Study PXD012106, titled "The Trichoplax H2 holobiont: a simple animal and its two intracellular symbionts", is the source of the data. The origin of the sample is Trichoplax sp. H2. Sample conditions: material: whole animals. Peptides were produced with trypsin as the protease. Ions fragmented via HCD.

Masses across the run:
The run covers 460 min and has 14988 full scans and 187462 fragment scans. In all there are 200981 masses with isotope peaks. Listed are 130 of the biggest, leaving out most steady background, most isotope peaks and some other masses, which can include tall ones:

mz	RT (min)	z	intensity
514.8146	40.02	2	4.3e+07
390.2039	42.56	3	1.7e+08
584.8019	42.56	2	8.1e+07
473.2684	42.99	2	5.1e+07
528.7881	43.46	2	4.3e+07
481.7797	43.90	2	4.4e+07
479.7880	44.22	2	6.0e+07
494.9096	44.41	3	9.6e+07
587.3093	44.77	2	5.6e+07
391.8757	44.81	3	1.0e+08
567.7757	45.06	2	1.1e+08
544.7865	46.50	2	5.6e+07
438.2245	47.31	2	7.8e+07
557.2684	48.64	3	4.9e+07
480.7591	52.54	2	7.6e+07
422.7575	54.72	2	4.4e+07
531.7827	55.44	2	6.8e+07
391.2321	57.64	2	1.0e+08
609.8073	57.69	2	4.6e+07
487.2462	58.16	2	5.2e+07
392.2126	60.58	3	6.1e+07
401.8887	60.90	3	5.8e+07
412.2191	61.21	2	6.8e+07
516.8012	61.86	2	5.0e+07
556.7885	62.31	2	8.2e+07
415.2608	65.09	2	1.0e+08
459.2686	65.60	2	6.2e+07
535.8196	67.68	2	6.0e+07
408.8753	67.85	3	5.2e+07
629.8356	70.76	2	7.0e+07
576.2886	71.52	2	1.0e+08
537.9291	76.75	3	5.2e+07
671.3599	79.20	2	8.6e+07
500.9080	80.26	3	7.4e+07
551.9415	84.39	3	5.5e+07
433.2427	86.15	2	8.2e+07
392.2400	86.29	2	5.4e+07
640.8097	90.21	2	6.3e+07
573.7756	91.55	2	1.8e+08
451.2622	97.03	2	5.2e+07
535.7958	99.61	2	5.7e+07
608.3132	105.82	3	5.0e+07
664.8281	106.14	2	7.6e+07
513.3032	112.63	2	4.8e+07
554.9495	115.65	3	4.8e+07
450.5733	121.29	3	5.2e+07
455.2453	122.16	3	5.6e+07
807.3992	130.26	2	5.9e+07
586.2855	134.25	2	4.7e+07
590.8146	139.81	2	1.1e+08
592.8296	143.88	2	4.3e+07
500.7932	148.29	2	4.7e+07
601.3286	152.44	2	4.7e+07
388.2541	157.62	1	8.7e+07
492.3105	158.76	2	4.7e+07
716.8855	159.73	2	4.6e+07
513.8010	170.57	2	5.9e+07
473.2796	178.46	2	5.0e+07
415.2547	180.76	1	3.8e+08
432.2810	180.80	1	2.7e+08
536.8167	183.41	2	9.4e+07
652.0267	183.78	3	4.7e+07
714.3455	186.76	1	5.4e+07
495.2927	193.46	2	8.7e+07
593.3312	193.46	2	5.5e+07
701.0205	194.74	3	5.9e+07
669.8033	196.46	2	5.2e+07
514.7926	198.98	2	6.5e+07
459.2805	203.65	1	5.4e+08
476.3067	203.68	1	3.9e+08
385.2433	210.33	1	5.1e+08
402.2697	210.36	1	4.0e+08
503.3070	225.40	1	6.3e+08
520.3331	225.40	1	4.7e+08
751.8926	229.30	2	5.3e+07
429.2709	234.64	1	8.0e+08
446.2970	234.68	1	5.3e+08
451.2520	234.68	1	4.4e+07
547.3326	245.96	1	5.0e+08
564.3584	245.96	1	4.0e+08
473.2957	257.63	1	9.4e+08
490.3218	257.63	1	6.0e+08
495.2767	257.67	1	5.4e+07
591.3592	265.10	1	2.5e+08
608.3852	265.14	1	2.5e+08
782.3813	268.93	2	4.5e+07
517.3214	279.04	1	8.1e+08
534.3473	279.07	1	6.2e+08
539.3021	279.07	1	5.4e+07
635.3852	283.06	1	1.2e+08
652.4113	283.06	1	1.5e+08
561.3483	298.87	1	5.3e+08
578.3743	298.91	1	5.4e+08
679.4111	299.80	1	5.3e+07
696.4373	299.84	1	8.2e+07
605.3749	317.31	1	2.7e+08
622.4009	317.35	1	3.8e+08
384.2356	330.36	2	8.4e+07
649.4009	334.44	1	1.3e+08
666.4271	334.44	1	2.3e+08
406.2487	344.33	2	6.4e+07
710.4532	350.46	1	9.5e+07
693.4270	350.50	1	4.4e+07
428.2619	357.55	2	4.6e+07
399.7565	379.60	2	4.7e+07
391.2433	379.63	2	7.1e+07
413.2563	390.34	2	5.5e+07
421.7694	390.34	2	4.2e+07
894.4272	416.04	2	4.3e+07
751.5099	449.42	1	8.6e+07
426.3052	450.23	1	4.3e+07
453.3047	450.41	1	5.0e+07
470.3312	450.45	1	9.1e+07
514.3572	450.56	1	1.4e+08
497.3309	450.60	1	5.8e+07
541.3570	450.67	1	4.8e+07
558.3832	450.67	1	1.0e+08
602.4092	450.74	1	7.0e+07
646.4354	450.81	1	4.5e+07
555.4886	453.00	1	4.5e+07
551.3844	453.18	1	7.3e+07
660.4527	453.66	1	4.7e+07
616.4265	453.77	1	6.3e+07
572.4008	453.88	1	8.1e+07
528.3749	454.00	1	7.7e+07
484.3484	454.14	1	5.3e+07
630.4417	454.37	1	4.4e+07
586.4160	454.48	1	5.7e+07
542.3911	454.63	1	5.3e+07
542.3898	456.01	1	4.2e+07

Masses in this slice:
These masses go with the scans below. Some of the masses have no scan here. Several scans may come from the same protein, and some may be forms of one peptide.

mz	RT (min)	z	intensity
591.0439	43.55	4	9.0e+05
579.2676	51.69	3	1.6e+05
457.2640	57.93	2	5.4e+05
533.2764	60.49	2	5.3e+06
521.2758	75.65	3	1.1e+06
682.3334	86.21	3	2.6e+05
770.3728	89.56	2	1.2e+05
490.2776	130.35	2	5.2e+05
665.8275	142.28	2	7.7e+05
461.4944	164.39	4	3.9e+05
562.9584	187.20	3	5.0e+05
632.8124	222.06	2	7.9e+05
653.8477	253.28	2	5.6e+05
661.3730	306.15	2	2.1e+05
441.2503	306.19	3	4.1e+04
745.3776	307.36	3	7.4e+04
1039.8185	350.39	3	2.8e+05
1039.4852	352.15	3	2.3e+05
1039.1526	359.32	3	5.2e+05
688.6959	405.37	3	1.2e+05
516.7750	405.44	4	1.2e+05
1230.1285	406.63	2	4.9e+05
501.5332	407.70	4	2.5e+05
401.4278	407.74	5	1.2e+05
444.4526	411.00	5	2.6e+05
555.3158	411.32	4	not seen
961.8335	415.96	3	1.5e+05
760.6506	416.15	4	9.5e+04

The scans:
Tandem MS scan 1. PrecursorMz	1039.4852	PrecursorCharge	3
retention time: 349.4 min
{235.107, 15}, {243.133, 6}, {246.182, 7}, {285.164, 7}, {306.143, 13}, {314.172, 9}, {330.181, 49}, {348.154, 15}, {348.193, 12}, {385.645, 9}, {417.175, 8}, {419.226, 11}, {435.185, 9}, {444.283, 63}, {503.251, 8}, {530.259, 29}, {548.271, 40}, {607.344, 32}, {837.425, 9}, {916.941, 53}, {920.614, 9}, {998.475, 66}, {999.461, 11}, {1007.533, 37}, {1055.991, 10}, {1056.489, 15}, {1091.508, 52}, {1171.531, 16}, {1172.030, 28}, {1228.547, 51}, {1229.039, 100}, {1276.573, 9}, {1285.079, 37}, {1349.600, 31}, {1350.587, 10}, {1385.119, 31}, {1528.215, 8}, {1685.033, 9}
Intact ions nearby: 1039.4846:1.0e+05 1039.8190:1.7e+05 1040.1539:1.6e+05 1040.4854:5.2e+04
Putative IDs:
- LSFAEINC(cam)ADYPRPC(cam)EAN(deam)GITEYPTVK (0.95)
Assignments:
1229.04  y21^2 iso1
998.48  y17^2
444.28  y4
916.94  y16^2
1091.51  y19^2
1228.55  y21^2
330.18  b3-H2O
548.27  b5
1007.53  y9
1285.08  y22^2
607.34  y5
1385.12  y24^2
1349.60  y23^2
530.26  b5-H2O
1172.03  y20^2 iso1
1171.53  y20^2
348.15  internal FAE
1056.49  y18^2 iso1
235.11  internal SF
306.14  internal SFA
348.19  b3
419.23  b4
1055.99  y18^2
1276.57  y22-NH3^2
314.17  internal AEI
435.19  internal SFAE
837.43  y7
246.18  y2
243.13  internal EI

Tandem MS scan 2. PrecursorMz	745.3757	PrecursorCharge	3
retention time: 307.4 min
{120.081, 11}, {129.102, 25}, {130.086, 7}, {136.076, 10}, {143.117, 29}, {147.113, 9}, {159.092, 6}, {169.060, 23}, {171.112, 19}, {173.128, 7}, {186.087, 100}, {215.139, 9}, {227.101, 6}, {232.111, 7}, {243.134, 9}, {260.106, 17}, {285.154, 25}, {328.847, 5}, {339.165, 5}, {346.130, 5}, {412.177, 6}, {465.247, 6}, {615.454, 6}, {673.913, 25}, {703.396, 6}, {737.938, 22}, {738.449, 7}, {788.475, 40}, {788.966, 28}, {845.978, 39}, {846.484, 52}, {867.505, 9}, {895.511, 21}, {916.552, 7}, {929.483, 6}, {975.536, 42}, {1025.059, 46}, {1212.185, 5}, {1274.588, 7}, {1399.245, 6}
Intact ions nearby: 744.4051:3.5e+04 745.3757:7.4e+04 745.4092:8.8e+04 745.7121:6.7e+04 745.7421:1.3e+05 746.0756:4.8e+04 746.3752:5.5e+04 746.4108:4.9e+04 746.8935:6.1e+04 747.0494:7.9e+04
Putative IDs:
- GIANTFIDKEESPEISNIEK (0.90)
Assignments:
143.12  a2
129.10  y1-H2O
171.11  b2
120.08  imm. F
243.13  y4-H2O^2
147.11  y1
130.09  y1-NH3
1274.59  y11
703.40  y6
929.48  y8
465.25  y8^2
339.17  b4-NH3

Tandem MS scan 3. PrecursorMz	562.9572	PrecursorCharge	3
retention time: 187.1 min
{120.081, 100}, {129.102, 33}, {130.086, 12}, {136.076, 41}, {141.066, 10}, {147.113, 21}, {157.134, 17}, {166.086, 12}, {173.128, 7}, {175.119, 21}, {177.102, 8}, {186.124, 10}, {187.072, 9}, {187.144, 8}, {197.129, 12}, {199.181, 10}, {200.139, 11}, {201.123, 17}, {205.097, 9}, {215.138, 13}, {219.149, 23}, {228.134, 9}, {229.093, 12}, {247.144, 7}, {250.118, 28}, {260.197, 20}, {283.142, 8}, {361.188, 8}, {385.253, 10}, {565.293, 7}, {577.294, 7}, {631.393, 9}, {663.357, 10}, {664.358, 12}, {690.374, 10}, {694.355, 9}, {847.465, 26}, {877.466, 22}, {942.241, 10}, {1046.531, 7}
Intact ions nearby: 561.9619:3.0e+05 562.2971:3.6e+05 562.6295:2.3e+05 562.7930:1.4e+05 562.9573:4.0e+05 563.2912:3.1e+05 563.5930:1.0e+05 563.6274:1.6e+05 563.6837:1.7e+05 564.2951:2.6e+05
Putative IDs:
- ADINNIDDEIAKDIK (0.90)
Assignments:
129.10  y1-H2O
147.11  y1
260.20  y2
130.09  y1-NH3
187.07  b2
694.36  y12^2
1046.53  y9

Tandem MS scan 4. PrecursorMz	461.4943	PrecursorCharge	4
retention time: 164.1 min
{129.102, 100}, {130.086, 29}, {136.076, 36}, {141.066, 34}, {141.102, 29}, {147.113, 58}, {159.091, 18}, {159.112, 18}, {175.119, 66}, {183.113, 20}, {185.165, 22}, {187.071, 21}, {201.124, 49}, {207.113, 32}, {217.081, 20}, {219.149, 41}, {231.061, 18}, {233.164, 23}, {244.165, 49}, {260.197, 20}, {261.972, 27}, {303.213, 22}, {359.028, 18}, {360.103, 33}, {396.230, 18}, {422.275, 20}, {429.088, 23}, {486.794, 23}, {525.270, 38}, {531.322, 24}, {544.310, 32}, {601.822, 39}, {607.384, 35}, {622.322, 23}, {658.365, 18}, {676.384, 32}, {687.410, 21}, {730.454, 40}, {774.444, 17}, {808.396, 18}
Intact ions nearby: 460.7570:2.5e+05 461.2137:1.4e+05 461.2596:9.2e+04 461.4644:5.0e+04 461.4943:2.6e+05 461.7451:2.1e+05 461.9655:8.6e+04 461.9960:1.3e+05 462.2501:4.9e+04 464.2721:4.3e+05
Putative IDs:
- ADINNIDDEIAKDIKR (0.99)
Assignments:
175.12  y1
730.45  y6
601.82  y10^2
360.10  internal DDE
544.31  y9^2
531.32  y4
486.79  y8^2
303.21  y2
187.07  b2
422.28  y7^2
658.37  y11^2

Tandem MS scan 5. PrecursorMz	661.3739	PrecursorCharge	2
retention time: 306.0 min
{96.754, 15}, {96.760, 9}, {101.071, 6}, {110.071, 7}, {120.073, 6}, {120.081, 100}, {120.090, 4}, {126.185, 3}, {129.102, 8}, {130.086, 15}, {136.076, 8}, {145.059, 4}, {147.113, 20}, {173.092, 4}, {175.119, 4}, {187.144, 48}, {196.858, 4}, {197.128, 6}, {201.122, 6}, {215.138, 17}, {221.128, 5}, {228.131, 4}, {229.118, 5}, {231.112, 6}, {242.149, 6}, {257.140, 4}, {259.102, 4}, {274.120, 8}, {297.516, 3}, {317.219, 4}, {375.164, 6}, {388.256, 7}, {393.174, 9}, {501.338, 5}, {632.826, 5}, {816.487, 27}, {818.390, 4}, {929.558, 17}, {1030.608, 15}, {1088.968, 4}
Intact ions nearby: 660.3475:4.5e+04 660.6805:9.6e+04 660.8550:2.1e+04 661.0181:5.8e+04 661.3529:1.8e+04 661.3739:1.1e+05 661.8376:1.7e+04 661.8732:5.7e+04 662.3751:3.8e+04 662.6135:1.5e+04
Putative IDs:
- GSFTIDSLIAGIK (0.99)
Assignments:
120.08  imm. F
187.14  internal TI-CO
816.49  y8
147.11  y1
215.14  internal TI
929.56  y9
1030.61  y10
130.09  y1-NH3
393.17  b4
129.10  y1-H2O
274.12  b3-H2O
388.26  y4
201.12  internal SL
375.16  b4-H2O
197.13  internal TI-H2O
242.15  internal IAG
229.12  internal ID
501.34  y5
317.22  y3
145.06  b2

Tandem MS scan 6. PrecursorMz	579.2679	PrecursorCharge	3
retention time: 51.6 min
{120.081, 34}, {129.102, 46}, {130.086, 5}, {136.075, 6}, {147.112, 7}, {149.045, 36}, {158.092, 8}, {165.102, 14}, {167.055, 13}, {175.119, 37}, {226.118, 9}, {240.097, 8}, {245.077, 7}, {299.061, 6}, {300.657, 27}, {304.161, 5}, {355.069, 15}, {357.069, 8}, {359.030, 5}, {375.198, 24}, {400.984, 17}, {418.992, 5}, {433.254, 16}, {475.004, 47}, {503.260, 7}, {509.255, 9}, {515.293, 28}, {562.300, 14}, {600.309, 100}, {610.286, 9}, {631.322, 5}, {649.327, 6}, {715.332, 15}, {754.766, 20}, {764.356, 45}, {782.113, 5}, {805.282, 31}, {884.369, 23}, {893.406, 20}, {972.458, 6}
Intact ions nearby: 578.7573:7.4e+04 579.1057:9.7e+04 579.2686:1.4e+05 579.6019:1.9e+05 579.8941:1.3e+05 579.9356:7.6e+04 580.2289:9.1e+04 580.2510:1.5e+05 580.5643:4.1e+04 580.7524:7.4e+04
Putative IDs:
- RIYESDEQDPQAER (0.99)
Assignments:
600.31  y5
764.36  b6
175.12  y1
300.66  y5^2
375.20  y3
893.41  b7
433.25  b3
715.33  y6
562.30  b4
226.12  internal PQ
158.09  y1-NH3
503.26  y4
245.08  internal DE
649.33  b5
136.08  imm. Y
631.32  b5-H2O
304.16  y2

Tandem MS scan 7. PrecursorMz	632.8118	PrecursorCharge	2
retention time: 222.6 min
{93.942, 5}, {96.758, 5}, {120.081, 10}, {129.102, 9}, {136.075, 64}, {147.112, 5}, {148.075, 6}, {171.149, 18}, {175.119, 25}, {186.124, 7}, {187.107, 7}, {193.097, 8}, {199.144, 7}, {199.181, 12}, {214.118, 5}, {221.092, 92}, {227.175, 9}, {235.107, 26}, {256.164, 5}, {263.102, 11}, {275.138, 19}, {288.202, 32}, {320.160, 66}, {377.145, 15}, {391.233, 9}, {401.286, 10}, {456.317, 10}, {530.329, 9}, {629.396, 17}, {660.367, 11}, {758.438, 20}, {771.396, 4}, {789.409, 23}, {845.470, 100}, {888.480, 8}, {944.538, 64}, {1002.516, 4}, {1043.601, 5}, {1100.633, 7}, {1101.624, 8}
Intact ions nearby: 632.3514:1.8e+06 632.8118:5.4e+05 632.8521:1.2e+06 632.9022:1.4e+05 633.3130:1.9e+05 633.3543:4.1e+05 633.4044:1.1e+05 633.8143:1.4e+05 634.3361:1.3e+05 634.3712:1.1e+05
Putative IDs:
- DFNVESAVDIR (0.99)
Assignments:
288.20  y2
235.11  a2
175.12  y1
789.41  y7
377.15  b3
660.37  y6
263.10  b2
120.08  imm. F
888.48  y8
771.40  y7-H2O
1002.52  y9
Likely co-fragmented peptide: YGVVSEVELLR (2+), giving b2 221.09, b3 320.16, y3 401.29, y4 530.33, y5 629.40, y6 758.44, y7 845.47, y8 944.54, y9 1043.60, y10 1100.63

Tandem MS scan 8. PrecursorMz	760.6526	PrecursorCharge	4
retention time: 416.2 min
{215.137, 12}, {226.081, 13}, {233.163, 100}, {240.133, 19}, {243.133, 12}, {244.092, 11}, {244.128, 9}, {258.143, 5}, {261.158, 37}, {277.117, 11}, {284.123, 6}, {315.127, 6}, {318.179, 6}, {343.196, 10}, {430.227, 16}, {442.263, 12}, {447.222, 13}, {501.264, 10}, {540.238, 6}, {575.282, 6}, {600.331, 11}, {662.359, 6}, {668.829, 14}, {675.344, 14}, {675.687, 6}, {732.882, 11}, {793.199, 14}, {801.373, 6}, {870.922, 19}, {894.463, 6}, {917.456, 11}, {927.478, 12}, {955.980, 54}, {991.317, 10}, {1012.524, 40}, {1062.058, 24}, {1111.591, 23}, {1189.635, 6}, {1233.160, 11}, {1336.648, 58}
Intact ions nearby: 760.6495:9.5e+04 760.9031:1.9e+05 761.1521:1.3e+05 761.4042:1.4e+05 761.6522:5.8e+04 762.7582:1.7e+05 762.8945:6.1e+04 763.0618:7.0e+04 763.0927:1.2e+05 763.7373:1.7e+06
Putative IDs:
- FLENASGVVVIGLFEKPSVEFDEVMKR (0.90)
Assignments:
233.16  a2
1336.65  y11
955.98  y16^2
1012.52  y17^2
261.16  b2
1062.06  y18^2
1111.59  y19^2
870.92  y14^2
240.13  internal EK-H2O
668.83  y11^2
675.34  y17^3
447.22  internal GLFE
226.08  internal EN-H2O
243.13  internal LE
215.14  internal LE-CO
927.48  y15^2
277.12  internal FE
1233.16  y22^2
244.09  internal EN
917.46  b9
732.88  y12^2
343.20  internal SGVV
244.13  internal SGV
1189.64  b22^2
662.36  y5
575.28  b5
318.18  internal GLF
315.13  internal ENA
801.37  b8-NH3
258.14  internal EK

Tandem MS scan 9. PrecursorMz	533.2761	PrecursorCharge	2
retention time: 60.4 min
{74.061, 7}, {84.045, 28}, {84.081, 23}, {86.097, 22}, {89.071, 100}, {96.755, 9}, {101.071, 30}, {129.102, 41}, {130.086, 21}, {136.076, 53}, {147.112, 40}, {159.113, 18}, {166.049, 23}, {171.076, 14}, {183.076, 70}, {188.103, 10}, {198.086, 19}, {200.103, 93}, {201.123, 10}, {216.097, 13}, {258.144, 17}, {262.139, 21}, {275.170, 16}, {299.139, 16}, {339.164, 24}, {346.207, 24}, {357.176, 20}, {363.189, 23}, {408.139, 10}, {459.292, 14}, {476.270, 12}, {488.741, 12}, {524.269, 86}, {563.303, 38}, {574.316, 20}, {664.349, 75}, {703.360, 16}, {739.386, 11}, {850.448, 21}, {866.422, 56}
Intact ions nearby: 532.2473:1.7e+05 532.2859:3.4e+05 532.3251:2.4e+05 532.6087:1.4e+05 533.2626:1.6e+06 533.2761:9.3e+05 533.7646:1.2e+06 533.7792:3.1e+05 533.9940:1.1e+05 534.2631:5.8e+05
Putative IDs:
- QSSVTSLTDK (0.99)
Assignments:
524.27  precursor-H2O^2
664.35  y6
129.10  y1-H2O
147.11  y1
563.30  y5
101.07  a1
84.05  imm. Q-NH3
363.19  y3
84.08  imm. K-NH3
86.10  imm. L/I
130.09  y1-NH3
850.45  y8
262.14  y2
198.09  b2-H2O
703.36  b7
216.10  b2
476.27  y4
188.10  a2
74.06  imm. T
Likely co-fragmented peptide: AQYEDIAQK (2+), giving b2 200.10, y2 275.17, y3 346.21, y4 459.29, y5 574.32, y7 866.42

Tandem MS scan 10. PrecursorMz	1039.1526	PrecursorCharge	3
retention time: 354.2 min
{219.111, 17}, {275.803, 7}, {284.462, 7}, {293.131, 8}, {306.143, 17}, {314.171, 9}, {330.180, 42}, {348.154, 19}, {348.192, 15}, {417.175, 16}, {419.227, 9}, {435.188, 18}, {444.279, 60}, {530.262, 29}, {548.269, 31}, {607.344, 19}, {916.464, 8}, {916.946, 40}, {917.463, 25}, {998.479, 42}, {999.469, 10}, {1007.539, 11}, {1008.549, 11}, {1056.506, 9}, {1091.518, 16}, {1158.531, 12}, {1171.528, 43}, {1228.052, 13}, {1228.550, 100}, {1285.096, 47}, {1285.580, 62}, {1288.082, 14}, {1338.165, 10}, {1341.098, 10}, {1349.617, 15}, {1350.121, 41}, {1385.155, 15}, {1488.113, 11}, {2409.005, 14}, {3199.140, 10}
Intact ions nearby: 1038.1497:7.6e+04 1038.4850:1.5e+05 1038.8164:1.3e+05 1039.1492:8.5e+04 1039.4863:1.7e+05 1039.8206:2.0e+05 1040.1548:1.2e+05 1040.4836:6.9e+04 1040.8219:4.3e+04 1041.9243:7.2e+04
Compared with scan 1, the neutral mass is about 1.00 Da lighter. The peaks in common include that scan's b3, b4, b5, y4, y5 and y9. Moved by the same mass, divided by the ion's charge: that scan's y21^2 to 1228.05.
Putative IDs:
- LSFAEINC(cam)ADYPRPC(cam)EANGITEYPTVK (0.90)
Assignments:
444.28  y4
330.18  b3-H2O
548.27  b5
530.26  b5-H2O
348.15  internal FAE
607.34  y5
435.19  internal SFAE
306.14  internal SFA
348.19  b3
1228.05  y21^2
1008.55  y9 iso1
1007.54  y9
419.23  b4
314.17  internal AEI
916.46  y16^2

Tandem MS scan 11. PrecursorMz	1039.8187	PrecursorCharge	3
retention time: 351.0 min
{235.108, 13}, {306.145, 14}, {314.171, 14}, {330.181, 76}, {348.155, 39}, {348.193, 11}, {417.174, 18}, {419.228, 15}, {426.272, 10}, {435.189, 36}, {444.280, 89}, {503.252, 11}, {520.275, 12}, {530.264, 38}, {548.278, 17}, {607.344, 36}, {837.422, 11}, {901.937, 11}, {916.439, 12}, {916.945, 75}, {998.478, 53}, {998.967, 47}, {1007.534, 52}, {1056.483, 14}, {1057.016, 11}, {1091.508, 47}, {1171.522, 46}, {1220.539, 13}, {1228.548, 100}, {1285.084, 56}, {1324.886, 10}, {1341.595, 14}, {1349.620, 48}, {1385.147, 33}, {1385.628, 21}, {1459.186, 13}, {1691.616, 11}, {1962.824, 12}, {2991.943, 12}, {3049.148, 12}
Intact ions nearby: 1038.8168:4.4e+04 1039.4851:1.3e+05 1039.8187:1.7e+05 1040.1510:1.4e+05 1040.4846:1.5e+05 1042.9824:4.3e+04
Putative IDs:
- LSFAEINC(cam)ADYPRPC(cam)EAN(deam)GITEYPTVK with an M+1 precursor (0.90)
Assignments:
1228.55  y21^2
444.28  y4
330.18  b3-H2O
916.95  y16^2
1285.08  y22^2
998.48  y17^2
1007.53  y9
1349.62  y23^2
1091.51  y19^2
1171.52  y20^2
348.16  internal FAE
530.26  b5-H2O
435.19  internal SFAE
607.34  y5
1385.15  y24^2
1385.63  b24^2
548.28  b5
419.23  b4
314.17  internal AEI
306.15  internal SFA
235.11  internal SF
520.28  a5
348.19  b3
837.42  y7
426.27  y4-H2O

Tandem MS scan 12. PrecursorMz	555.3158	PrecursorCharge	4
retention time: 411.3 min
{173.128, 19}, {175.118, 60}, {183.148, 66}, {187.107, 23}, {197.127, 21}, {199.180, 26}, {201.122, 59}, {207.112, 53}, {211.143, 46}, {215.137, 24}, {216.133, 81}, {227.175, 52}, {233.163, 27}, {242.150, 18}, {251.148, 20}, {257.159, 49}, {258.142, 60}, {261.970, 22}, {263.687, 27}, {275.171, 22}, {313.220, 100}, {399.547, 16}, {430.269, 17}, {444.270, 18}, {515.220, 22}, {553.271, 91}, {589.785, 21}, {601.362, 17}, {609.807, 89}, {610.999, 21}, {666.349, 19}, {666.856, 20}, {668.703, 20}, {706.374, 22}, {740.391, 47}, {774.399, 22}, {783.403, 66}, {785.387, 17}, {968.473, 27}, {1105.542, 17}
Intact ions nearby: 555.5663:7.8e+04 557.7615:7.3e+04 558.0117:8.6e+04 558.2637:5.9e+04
Putative IDs:
- SKKPLVSFILHGHDAEAIQK (0.90)
Assignments:
553.27  y10^2
609.81  y11^2
216.13  b2
783.40  y14^2
258.14  y2-NH3
257.16  y2-H2O
968.47  y9
275.17  y2
774.40  y7
611.00  b17^3
666.86  y12^2 iso1
666.35  y12^2
444.27  b8^2
1105.54  y10

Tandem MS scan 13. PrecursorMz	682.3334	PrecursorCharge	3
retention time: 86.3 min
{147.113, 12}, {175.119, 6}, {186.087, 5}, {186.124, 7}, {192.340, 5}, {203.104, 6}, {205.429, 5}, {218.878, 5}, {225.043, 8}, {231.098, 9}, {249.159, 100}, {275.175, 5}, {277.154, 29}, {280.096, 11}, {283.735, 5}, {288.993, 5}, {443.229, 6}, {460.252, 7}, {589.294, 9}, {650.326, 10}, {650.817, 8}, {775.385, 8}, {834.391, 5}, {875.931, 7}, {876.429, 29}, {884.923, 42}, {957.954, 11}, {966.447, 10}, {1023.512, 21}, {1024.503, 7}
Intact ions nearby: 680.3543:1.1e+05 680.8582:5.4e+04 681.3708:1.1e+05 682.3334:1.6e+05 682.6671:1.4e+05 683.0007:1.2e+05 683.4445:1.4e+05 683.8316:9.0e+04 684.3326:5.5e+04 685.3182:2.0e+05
Putative IDs:
- IYTEESNGKFTSVEQGQK (0.99)
Assignments:
249.16  a2
884.92  y16^2
876.43  y8
277.15  b2
1023.51  y9
147.11  y1
957.95  y17-NH3^2
966.45  y17^2
589.29  y5
231.10  internal TE
775.39  y7
460.25  y4
186.12  internal GK
875.93  y16-H2O^2
443.23  y4-NH3
203.10  internal TE-CO
834.39  y15^2
186.09  internal QG
275.18  y2

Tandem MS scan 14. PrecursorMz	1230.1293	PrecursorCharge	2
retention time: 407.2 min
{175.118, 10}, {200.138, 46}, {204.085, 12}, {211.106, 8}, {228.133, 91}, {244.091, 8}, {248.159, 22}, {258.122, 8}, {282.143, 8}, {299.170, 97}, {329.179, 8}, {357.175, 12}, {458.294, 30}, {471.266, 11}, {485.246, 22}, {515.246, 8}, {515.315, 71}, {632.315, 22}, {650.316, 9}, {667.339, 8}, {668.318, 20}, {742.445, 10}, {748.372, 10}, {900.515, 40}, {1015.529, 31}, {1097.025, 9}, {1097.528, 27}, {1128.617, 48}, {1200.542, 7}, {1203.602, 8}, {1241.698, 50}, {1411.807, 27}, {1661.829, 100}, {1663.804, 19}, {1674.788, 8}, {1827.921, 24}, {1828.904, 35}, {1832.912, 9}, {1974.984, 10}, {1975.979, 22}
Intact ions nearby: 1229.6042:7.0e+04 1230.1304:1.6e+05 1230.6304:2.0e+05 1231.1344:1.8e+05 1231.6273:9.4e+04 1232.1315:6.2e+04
Putative IDs:
- NIAWFGDDEGLIIDGTNIGPLTK (0.99)
Assignments:
299.17  b3
228.13  b2
515.32  y5
1241.70  y12
1128.62  y11
200.14  a2
900.52  y9
1015.53  y10
458.29  y4
1411.81  y14
1827.92  y18
485.25  b4
248.16  y2
632.32  b5
1975.98  y19 iso1
742.45  y7
1974.98  y19
258.12  internal AW
282.14  b3-NH3
329.18  internal TNI
211.11  b2-NH3

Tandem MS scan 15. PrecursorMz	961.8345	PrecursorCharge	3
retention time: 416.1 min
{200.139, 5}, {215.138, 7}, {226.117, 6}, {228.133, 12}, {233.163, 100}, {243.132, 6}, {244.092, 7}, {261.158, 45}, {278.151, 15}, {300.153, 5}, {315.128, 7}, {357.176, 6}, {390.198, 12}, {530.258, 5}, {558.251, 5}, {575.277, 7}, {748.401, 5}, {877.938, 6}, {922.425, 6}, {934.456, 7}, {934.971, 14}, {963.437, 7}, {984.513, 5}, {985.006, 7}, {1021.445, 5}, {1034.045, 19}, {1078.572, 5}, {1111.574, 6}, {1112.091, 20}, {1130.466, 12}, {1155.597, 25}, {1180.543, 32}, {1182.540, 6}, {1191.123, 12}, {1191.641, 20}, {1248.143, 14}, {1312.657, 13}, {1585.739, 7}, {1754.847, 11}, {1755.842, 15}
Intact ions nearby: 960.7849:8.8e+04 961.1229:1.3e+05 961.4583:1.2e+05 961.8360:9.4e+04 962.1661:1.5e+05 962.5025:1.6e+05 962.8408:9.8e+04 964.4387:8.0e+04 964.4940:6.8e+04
Compared with scan 8, the neutral mass is about 156.10 Da lighter. Shared peaks include that scan's b2 and b5. Shifted by that mass, divided by the ion's charge: that scan's y11 to 1180.54 (y10 here), y16^2 to 877.94 (y15^2 here).
Putative IDs:
- FLENASGVVVIGLFEKPSVEFDEVMK (0.90)
Assignments:
233.16  a2
261.16  b2
1180.54  y10
1755.84  y15 iso1
278.15  y2
390.20  b3
1754.85  y15
215.14  internal LE-CO
575.28  b5
315.13  internal ENA
244.09  internal EN
877.94  y15^2
357.18  internal LEN
243.13  internal LE
1111.57  y20^2
558.25  b5-NH3

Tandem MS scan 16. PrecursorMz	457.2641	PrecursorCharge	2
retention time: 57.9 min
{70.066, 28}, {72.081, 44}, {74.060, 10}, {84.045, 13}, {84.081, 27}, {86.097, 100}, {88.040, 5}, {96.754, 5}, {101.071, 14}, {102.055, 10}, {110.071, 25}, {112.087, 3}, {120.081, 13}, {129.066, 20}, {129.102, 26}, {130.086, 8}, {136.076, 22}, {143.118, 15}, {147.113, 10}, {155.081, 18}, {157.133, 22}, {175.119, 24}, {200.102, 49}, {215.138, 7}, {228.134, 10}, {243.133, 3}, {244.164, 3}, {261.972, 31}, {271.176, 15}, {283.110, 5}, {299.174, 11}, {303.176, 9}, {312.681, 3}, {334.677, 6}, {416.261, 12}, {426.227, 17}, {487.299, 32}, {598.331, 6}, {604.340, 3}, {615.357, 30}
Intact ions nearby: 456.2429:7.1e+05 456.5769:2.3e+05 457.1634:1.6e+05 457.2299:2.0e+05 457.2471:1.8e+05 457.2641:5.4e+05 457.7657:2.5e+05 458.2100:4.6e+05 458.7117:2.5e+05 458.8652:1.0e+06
Putative IDs:
- AGAVQALQR (0.99)
Assignments:
86.10  imm. L/I
200.10  b3
72.08  imm. V
487.30  y4
615.36  y5
175.12  y1
129.07  b2
271.18  a4
101.07  a2
84.05  imm. Q-NH3
416.26  y3
299.17  b4
228.13  internal VQ
303.18  y2
598.33  y5-NH3
112.09  imm. R-NH3

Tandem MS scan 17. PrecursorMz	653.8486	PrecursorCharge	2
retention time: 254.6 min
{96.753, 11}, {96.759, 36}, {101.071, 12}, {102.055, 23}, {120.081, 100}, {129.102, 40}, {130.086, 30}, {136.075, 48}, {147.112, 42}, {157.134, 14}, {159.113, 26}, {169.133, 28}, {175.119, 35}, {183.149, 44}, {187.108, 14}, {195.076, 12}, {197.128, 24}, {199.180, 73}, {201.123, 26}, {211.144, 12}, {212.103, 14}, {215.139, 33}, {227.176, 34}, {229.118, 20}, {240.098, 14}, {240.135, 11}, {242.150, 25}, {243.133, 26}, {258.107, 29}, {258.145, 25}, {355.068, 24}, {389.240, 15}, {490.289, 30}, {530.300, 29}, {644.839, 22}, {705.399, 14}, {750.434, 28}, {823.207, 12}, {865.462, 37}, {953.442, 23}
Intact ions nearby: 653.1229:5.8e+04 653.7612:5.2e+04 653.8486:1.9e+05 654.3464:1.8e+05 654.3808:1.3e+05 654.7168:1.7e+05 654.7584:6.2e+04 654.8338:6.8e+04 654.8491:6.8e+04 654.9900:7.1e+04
Putative IDs:
- QEALDFLTLEK (0.99)
Assignments:
120.08  imm. F
147.11  y1
129.10  y1-H2O
865.46  y7
490.29  y4
130.09  y1-NH3
258.11  b2
750.43  y6
258.15  y2-H2O
102.06  imm. E
644.84  precursor-H2O^2
389.24  y3
240.10  b2-H2O
101.07  a1

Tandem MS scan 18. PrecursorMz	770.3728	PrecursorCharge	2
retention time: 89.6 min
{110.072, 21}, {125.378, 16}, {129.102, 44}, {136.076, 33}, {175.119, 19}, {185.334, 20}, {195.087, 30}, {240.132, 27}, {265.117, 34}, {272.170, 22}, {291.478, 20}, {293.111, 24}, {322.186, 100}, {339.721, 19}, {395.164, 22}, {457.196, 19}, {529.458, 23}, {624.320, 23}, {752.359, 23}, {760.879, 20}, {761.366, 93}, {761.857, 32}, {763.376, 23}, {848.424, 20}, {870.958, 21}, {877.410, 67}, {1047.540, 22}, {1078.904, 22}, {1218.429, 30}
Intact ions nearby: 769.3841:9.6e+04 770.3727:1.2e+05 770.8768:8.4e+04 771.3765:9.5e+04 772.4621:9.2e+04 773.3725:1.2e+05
Putative IDs:
- EYLEKNDVYNPR (0.65)
- another sequence or form (0.35)
Assignments:
761.37  precursor-H2O^2
877.41  y7
265.12  a2
136.08  imm. Y
761.86  precursor-NH3^2
293.11  b2
763.38  y6
624.32  y10^2
272.17  y2
175.12  y1

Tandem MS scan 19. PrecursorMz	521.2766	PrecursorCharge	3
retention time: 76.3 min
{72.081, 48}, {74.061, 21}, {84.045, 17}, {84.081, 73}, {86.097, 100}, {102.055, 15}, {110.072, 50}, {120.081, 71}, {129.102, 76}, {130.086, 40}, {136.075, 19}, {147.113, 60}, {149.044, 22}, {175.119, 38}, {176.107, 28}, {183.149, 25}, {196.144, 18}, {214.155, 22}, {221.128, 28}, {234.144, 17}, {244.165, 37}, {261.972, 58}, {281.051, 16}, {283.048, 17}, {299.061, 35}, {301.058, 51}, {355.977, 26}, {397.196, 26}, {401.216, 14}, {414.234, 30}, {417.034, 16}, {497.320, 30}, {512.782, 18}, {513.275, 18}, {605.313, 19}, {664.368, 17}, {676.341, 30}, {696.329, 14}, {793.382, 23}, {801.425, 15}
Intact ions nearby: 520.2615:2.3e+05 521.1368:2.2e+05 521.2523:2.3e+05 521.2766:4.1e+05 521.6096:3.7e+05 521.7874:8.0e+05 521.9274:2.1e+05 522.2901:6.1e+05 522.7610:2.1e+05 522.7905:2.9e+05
Putative IDs:
- LPPTAGDHFEPPKR (0.60)
- another sequence or form (0.40)
Assignments:
86.10  imm. L/I
84.08  imm. K-NH3
120.08  imm. F
110.07  imm. H
175.12  y1
497.32  y4
676.34  y12^2
183.15  a2
74.06  imm. T
84.05  imm. E-H2O
102.06  imm. E

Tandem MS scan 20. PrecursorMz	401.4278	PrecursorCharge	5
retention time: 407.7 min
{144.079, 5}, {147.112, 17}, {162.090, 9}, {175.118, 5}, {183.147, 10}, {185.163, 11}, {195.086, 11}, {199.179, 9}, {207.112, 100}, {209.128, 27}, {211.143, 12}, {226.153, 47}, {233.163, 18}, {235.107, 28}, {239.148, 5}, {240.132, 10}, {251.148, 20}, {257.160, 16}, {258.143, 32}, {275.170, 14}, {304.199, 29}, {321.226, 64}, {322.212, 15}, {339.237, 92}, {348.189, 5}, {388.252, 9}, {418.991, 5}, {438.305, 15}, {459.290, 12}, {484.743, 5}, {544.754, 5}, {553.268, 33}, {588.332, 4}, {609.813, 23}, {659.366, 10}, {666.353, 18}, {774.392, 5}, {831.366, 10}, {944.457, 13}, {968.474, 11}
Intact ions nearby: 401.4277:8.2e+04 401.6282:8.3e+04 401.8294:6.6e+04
Relative to scan 12, the neutral mass is about 215.13 Da lighter. Recurring here: that scan's y2, y7, y9, y10^2, y11^2 and y12^2.
Putative IDs:
- KPLVSFILHGHDAEAIQK (0.99)
Assignments:
207.11  internal SF-CO
339.24  b3
321.23  b3-H2O
226.15  b2
553.27  y10^2
258.14  y2-NH3
235.11  internal SF
209.13  b2-NH3
609.81  y11^2
251.15  internal LH
666.35  y12^2
147.11  y1
257.16  y2-H2O
322.21  b3-NH3
438.31  b4
275.17  y2
211.14  b4-NH3^2
459.29  y4
195.09  internal HG
968.47  y9
659.37  y6
388.25  y3
348.19  internal SFI
544.75  y10-NH3^2
774.39  y7
484.74  y9^2
588.33  y5

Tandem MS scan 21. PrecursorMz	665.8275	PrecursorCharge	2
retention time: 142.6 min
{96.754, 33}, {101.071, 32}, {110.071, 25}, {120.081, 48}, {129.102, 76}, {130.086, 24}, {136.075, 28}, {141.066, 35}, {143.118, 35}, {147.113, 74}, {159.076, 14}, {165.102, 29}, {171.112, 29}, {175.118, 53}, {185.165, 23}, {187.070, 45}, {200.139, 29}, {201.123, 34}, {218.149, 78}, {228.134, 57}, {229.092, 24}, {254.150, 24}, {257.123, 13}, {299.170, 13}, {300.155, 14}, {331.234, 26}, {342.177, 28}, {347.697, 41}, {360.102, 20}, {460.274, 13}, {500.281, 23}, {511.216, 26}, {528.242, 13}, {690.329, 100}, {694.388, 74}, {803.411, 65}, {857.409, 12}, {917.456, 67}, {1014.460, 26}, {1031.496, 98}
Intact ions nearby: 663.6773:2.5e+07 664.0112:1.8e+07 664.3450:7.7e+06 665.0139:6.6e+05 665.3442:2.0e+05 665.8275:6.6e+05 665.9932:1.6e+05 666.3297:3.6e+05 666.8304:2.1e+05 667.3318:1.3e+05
Against scan 3, the neutral mass is about 356.21 Da lighter. Shared peaks include scan 3's b2 and y1. Moved by the same mass: that scan's y9 to 690.33 (y6 here).
Putative IDs:
- ADINNIDDEIAK (0.99)
Assignments:
690.33  y6
1031.50  y9
218.15  y2
129.10  y1-H2O
147.11  y1
917.46  y8
803.41  y7
228.13  internal IN
187.07  b2
201.12  y2-NH3
200.14  y2-H2O
342.18  internal INN
511.22  b5-NH3
331.23  y3
229.09  internal NN
130.09  y1-NH3
360.10  internal DDE
159.08  a2
300.16  b3
528.24  b5
460.27  y4

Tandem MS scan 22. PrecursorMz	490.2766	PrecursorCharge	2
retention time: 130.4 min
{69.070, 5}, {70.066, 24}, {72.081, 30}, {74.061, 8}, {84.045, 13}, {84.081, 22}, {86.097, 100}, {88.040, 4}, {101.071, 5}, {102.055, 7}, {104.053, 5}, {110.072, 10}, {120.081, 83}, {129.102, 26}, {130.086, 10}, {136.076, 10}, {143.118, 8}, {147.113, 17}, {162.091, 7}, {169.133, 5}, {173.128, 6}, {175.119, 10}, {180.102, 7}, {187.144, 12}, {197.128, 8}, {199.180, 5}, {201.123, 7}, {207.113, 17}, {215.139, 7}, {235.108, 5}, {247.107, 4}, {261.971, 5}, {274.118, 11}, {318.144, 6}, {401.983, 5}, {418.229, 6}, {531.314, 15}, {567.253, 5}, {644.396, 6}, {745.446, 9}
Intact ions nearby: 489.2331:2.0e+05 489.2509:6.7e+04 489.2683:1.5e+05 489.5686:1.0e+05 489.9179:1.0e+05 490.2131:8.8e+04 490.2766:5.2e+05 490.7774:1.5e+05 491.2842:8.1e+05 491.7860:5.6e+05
Putative IDs:
- FSTIIEAAK (0.99)
Assignments:
86.10  imm. L/I
120.08  imm. F
129.10  y1-H2O
84.08  imm. K-NH3
207.11  a2
147.11  y1
531.31  y5
84.05  imm. E-H2O
187.14  internal TI-CO
130.09  y1-NH3
745.45  y7
197.13  internal TI-H2O
74.06  imm. T
215.14  internal TI
102.06  imm. E
201.12  y2-NH3
644.40  y6
418.23  y4
318.14  b3-H2O
235.11  b2

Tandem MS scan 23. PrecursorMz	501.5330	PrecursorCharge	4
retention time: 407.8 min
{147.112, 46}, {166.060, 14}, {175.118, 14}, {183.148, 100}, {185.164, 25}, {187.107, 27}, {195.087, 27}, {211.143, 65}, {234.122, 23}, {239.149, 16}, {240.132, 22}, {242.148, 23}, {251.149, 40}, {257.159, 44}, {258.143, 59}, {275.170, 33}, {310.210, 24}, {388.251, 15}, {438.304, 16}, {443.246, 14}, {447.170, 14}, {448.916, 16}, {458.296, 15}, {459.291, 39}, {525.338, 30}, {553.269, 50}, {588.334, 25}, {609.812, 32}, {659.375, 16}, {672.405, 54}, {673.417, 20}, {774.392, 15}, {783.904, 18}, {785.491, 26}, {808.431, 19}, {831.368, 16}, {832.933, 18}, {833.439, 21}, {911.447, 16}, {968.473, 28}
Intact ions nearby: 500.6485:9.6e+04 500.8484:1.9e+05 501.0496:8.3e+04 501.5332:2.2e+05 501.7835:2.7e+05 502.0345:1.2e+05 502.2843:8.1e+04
The same neutral mass as scan 20, in a different charge state and at about the same time. Shared peaks include scan 20's y3, y4, y5, y6, y7, y9, y10^2 and y11^2.
Putative IDs:
- KPLVSFILHGHDAEAIQK (0.99)
Assignments:
211.14  b4-NH3^2
258.14  y2-NH3
672.41  b6
553.27  y10^2
147.11  y1
257.16  y2-H2O
251.15  internal LH
459.29  y4
275.17  y2
609.81  y11^2
525.34  b5
968.47  y9
187.11  internal VS
195.09  internal HG
785.49  b7
588.33  y5
310.21  internal PLV
242.15  internal IQ
833.44  y15^2 iso1
808.43  b15^2
832.93  y15^2
911.45  y8
659.38  y6
448.92  b12^3
438.30  b4
774.39  y7
388.25  y3
447.17  internal HGHD

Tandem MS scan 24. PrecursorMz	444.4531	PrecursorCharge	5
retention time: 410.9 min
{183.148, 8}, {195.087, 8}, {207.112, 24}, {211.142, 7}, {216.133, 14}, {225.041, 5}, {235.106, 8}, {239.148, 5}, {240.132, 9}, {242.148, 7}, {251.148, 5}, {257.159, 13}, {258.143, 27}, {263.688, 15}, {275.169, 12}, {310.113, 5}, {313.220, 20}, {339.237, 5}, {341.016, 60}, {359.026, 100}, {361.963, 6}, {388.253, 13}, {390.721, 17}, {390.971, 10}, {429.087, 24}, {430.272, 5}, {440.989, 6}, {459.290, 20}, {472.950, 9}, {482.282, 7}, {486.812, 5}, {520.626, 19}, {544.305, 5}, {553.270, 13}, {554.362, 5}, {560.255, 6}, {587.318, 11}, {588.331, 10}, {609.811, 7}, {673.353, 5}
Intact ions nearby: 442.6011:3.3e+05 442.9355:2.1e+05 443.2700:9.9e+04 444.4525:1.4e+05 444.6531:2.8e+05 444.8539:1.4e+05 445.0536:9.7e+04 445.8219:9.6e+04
The same neutral mass as scan 12, at another charge and at about the same time. Shared peaks include that scan's b2, y2, y10^2 and y11^2.
Putative IDs:
- SKKPLVSFILHGHDAEAIQK (0.99)
Assignments:
258.14  y2-NH3
459.29  y4
520.63  b14^3
216.13  b2
257.16  y2-H2O
553.27  y10^2
388.25  y3
275.17  y2
587.32  b16^3
588.33  y5
609.81  y11^2
482.28  b13^3
554.36  b5
544.31  b15^3
339.24  internal KPL
310.11  internal GHD

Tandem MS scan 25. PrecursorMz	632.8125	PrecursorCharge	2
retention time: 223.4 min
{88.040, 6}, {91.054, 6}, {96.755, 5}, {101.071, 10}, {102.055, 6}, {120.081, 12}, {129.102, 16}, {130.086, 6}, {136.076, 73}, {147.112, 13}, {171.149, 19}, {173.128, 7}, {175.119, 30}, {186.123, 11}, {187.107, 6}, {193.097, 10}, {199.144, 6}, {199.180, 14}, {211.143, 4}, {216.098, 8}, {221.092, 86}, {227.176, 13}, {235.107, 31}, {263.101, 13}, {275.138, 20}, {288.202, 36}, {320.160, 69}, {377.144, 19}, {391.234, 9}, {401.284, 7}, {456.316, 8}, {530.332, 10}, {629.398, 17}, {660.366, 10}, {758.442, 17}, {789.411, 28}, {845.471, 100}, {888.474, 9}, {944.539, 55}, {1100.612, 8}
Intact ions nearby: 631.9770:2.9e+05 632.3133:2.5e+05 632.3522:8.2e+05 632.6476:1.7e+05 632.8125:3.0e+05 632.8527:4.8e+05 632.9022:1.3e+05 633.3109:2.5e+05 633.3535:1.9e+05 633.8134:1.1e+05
Same precursor as scan 7. Shared peaks include scan 7's b2, b3, y1, y2, y6, y7 and y8.
Putative IDs:
- DFNVESAVDIR (0.99)
Assignments:
288.20  y2
235.11  a2
175.12  y1
789.41  y7
377.14  b3
263.10  b2
120.08  imm. F
660.37  y6
888.47  y8
88.04  a1
102.06  imm. E
Likely co-fragmented peptide: YGVVSEVELLR (2+), giving b2 221.09, b3 320.16, y3 401.28, y4 530.33, y5 629.40, y6 758.44, y7 845.47, y8 944.54

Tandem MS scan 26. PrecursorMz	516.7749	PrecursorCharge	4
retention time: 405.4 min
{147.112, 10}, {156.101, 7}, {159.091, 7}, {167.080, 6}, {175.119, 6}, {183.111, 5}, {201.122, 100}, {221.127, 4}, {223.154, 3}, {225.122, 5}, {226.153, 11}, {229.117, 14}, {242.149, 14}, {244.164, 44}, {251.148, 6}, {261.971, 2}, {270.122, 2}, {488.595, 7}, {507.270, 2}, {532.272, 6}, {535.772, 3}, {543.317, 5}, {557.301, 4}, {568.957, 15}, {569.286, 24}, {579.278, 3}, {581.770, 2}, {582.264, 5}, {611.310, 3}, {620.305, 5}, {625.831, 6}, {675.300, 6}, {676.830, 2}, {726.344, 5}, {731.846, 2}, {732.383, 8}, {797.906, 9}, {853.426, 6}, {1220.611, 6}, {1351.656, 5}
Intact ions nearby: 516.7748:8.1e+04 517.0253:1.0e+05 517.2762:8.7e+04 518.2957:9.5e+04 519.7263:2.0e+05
Putative IDs:
- DIIQMGGVHLADRDWLPK (0.90)
Assignments:
201.12  a2
244.16  y2
242.15  internal IQ
229.12  b2
226.15  y2-H2O
147.11  y1
797.91  y14^2
732.38  y13^2
488.60  y13^3
159.09  imm. W
625.83  y10^2
532.27  y14^3
251.15  internal HL
853.43  y15-NH3^2
557.30  y9^2
223.15  internal HL-CO

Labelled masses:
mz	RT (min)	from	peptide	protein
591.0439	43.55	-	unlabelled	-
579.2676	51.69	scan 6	RIYESDEQDPQAER	Thioredoxin domain-containing protein (B3S7N1)
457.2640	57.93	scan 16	AGAVQALQR	C2 domain-containing protein (B3S2D7)
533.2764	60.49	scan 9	QSSVTSLTDK	Thioredoxin domain-containing protein (B3S7N1)
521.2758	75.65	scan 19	LPPTAGDHFEPPKR (uncertain)	Thioredoxin domain-containing protein (B3S7N1), if the peptide is right
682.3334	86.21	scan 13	IYTEESNGKFTSVEQGQK	Thioredoxin domain-containing protein (B3S7N1)
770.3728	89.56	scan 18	EYLEKNDVYNPR (uncertain)	Thioredoxin domain-containing protein (B3S7N1), if the peptide is right
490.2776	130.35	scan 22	FSTIIEAAK	C2 domain-containing protein (B3S2D7)
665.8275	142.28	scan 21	ADINNIDDEIAK	Thioredoxin domain-containing protein (B3S7N1)
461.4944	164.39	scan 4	ADINNIDDEIAKDIKR	Thioredoxin domain-containing protein (B3S7N1)
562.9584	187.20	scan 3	ADINNIDDEIAKDIK	Thioredoxin domain-containing protein (B3S7N1)
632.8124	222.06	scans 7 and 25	DFNVESAVDIR	Thioredoxin domain-containing protein (B3S7N1)
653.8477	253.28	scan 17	QEALDFLTLEK	Thioredoxin domain-containing protein (B3S7N1)
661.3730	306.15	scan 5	GSFTIDSLIAGIK	Thioredoxin domain-containing protein (B3S7N1)
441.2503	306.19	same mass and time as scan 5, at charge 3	GSFTIDSLIAGIK	Thioredoxin domain-containing protein (B3S7N1)
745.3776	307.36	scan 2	GIANTFIDKEESPEISNIEK	Thioredoxin domain-containing protein (B3S7N1)
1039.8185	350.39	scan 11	LSFAEINC(cam)ADYPRPC(cam)EAN(deam)GITEYPTVK with an M+1 precursor	Thioredoxin domain-containing protein (B3S7N1)
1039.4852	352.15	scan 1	LSFAEINC(cam)ADYPRPC(cam)EAN(deam)GITEYPTVK	Thioredoxin domain-containing protein (B3S7N1)
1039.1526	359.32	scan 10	LSFAEINC(cam)ADYPRPC(cam)EANGITEYPTVK	Thioredoxin domain-containing protein (B3S7N1)
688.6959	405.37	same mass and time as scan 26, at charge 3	DIIQMGGVHLADRDWLPK	Thioredoxin domain-containing protein (B3S7N1)
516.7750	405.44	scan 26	DIIQMGGVHLADRDWLPK	Thioredoxin domain-containing protein (B3S7N1)
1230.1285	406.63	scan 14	NIAWFGDDEGLIIDGTNIGPLTK	Thioredoxin domain-containing protein (B3S7N1)
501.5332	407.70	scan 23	KPLVSFILHGHDAEAIQK	Thioredoxin domain-containing protein (B3S7N1)
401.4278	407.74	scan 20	KPLVSFILHGHDAEAIQK	Thioredoxin domain-containing protein (B3S7N1)
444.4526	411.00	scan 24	SKKPLVSFILHGHDAEAIQK	Thioredoxin domain-containing protein (B3S7N1)
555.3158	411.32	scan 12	SKKPLVSFILHGHDAEAIQK	Thioredoxin domain-containing protein (B3S7N1)
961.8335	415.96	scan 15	FLENASGVVVIGLFEKPSVEFDEVMK	Thioredoxin domain-containing protein (B3S7N1)
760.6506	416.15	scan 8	FLENASGVVVIGLFEKPSVEFDEVMKR	Thioredoxin domain-containing protein (B3S7N1)

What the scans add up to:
- Scans 1, 2, 3, 4, 5, 6, 7, 8, 9, 10, 11, 12, 13, 14, 15, 17, 20, 21, 23, 24, 25 and 26: 17 peptides of Thioredoxin domain-containing protein (TRIADDRAFT_60230, B3S7N1, Trichoplax adhaerens). These scans cover residues 430-458, 462-471, 518-544, 557-614, 694-713, 765-784, 796-824, 831-841 and 855-877 of its 929 residues. Scans 18 and 19 may belong here too.
- Scans 16 and 22: 2 peptides of C2 domain-containing protein (TRIADDRAFT_57985, B3S2D7, Trichoplax adhaerens). These scans cover residues 259-267 and 893-901 of its 920 residues.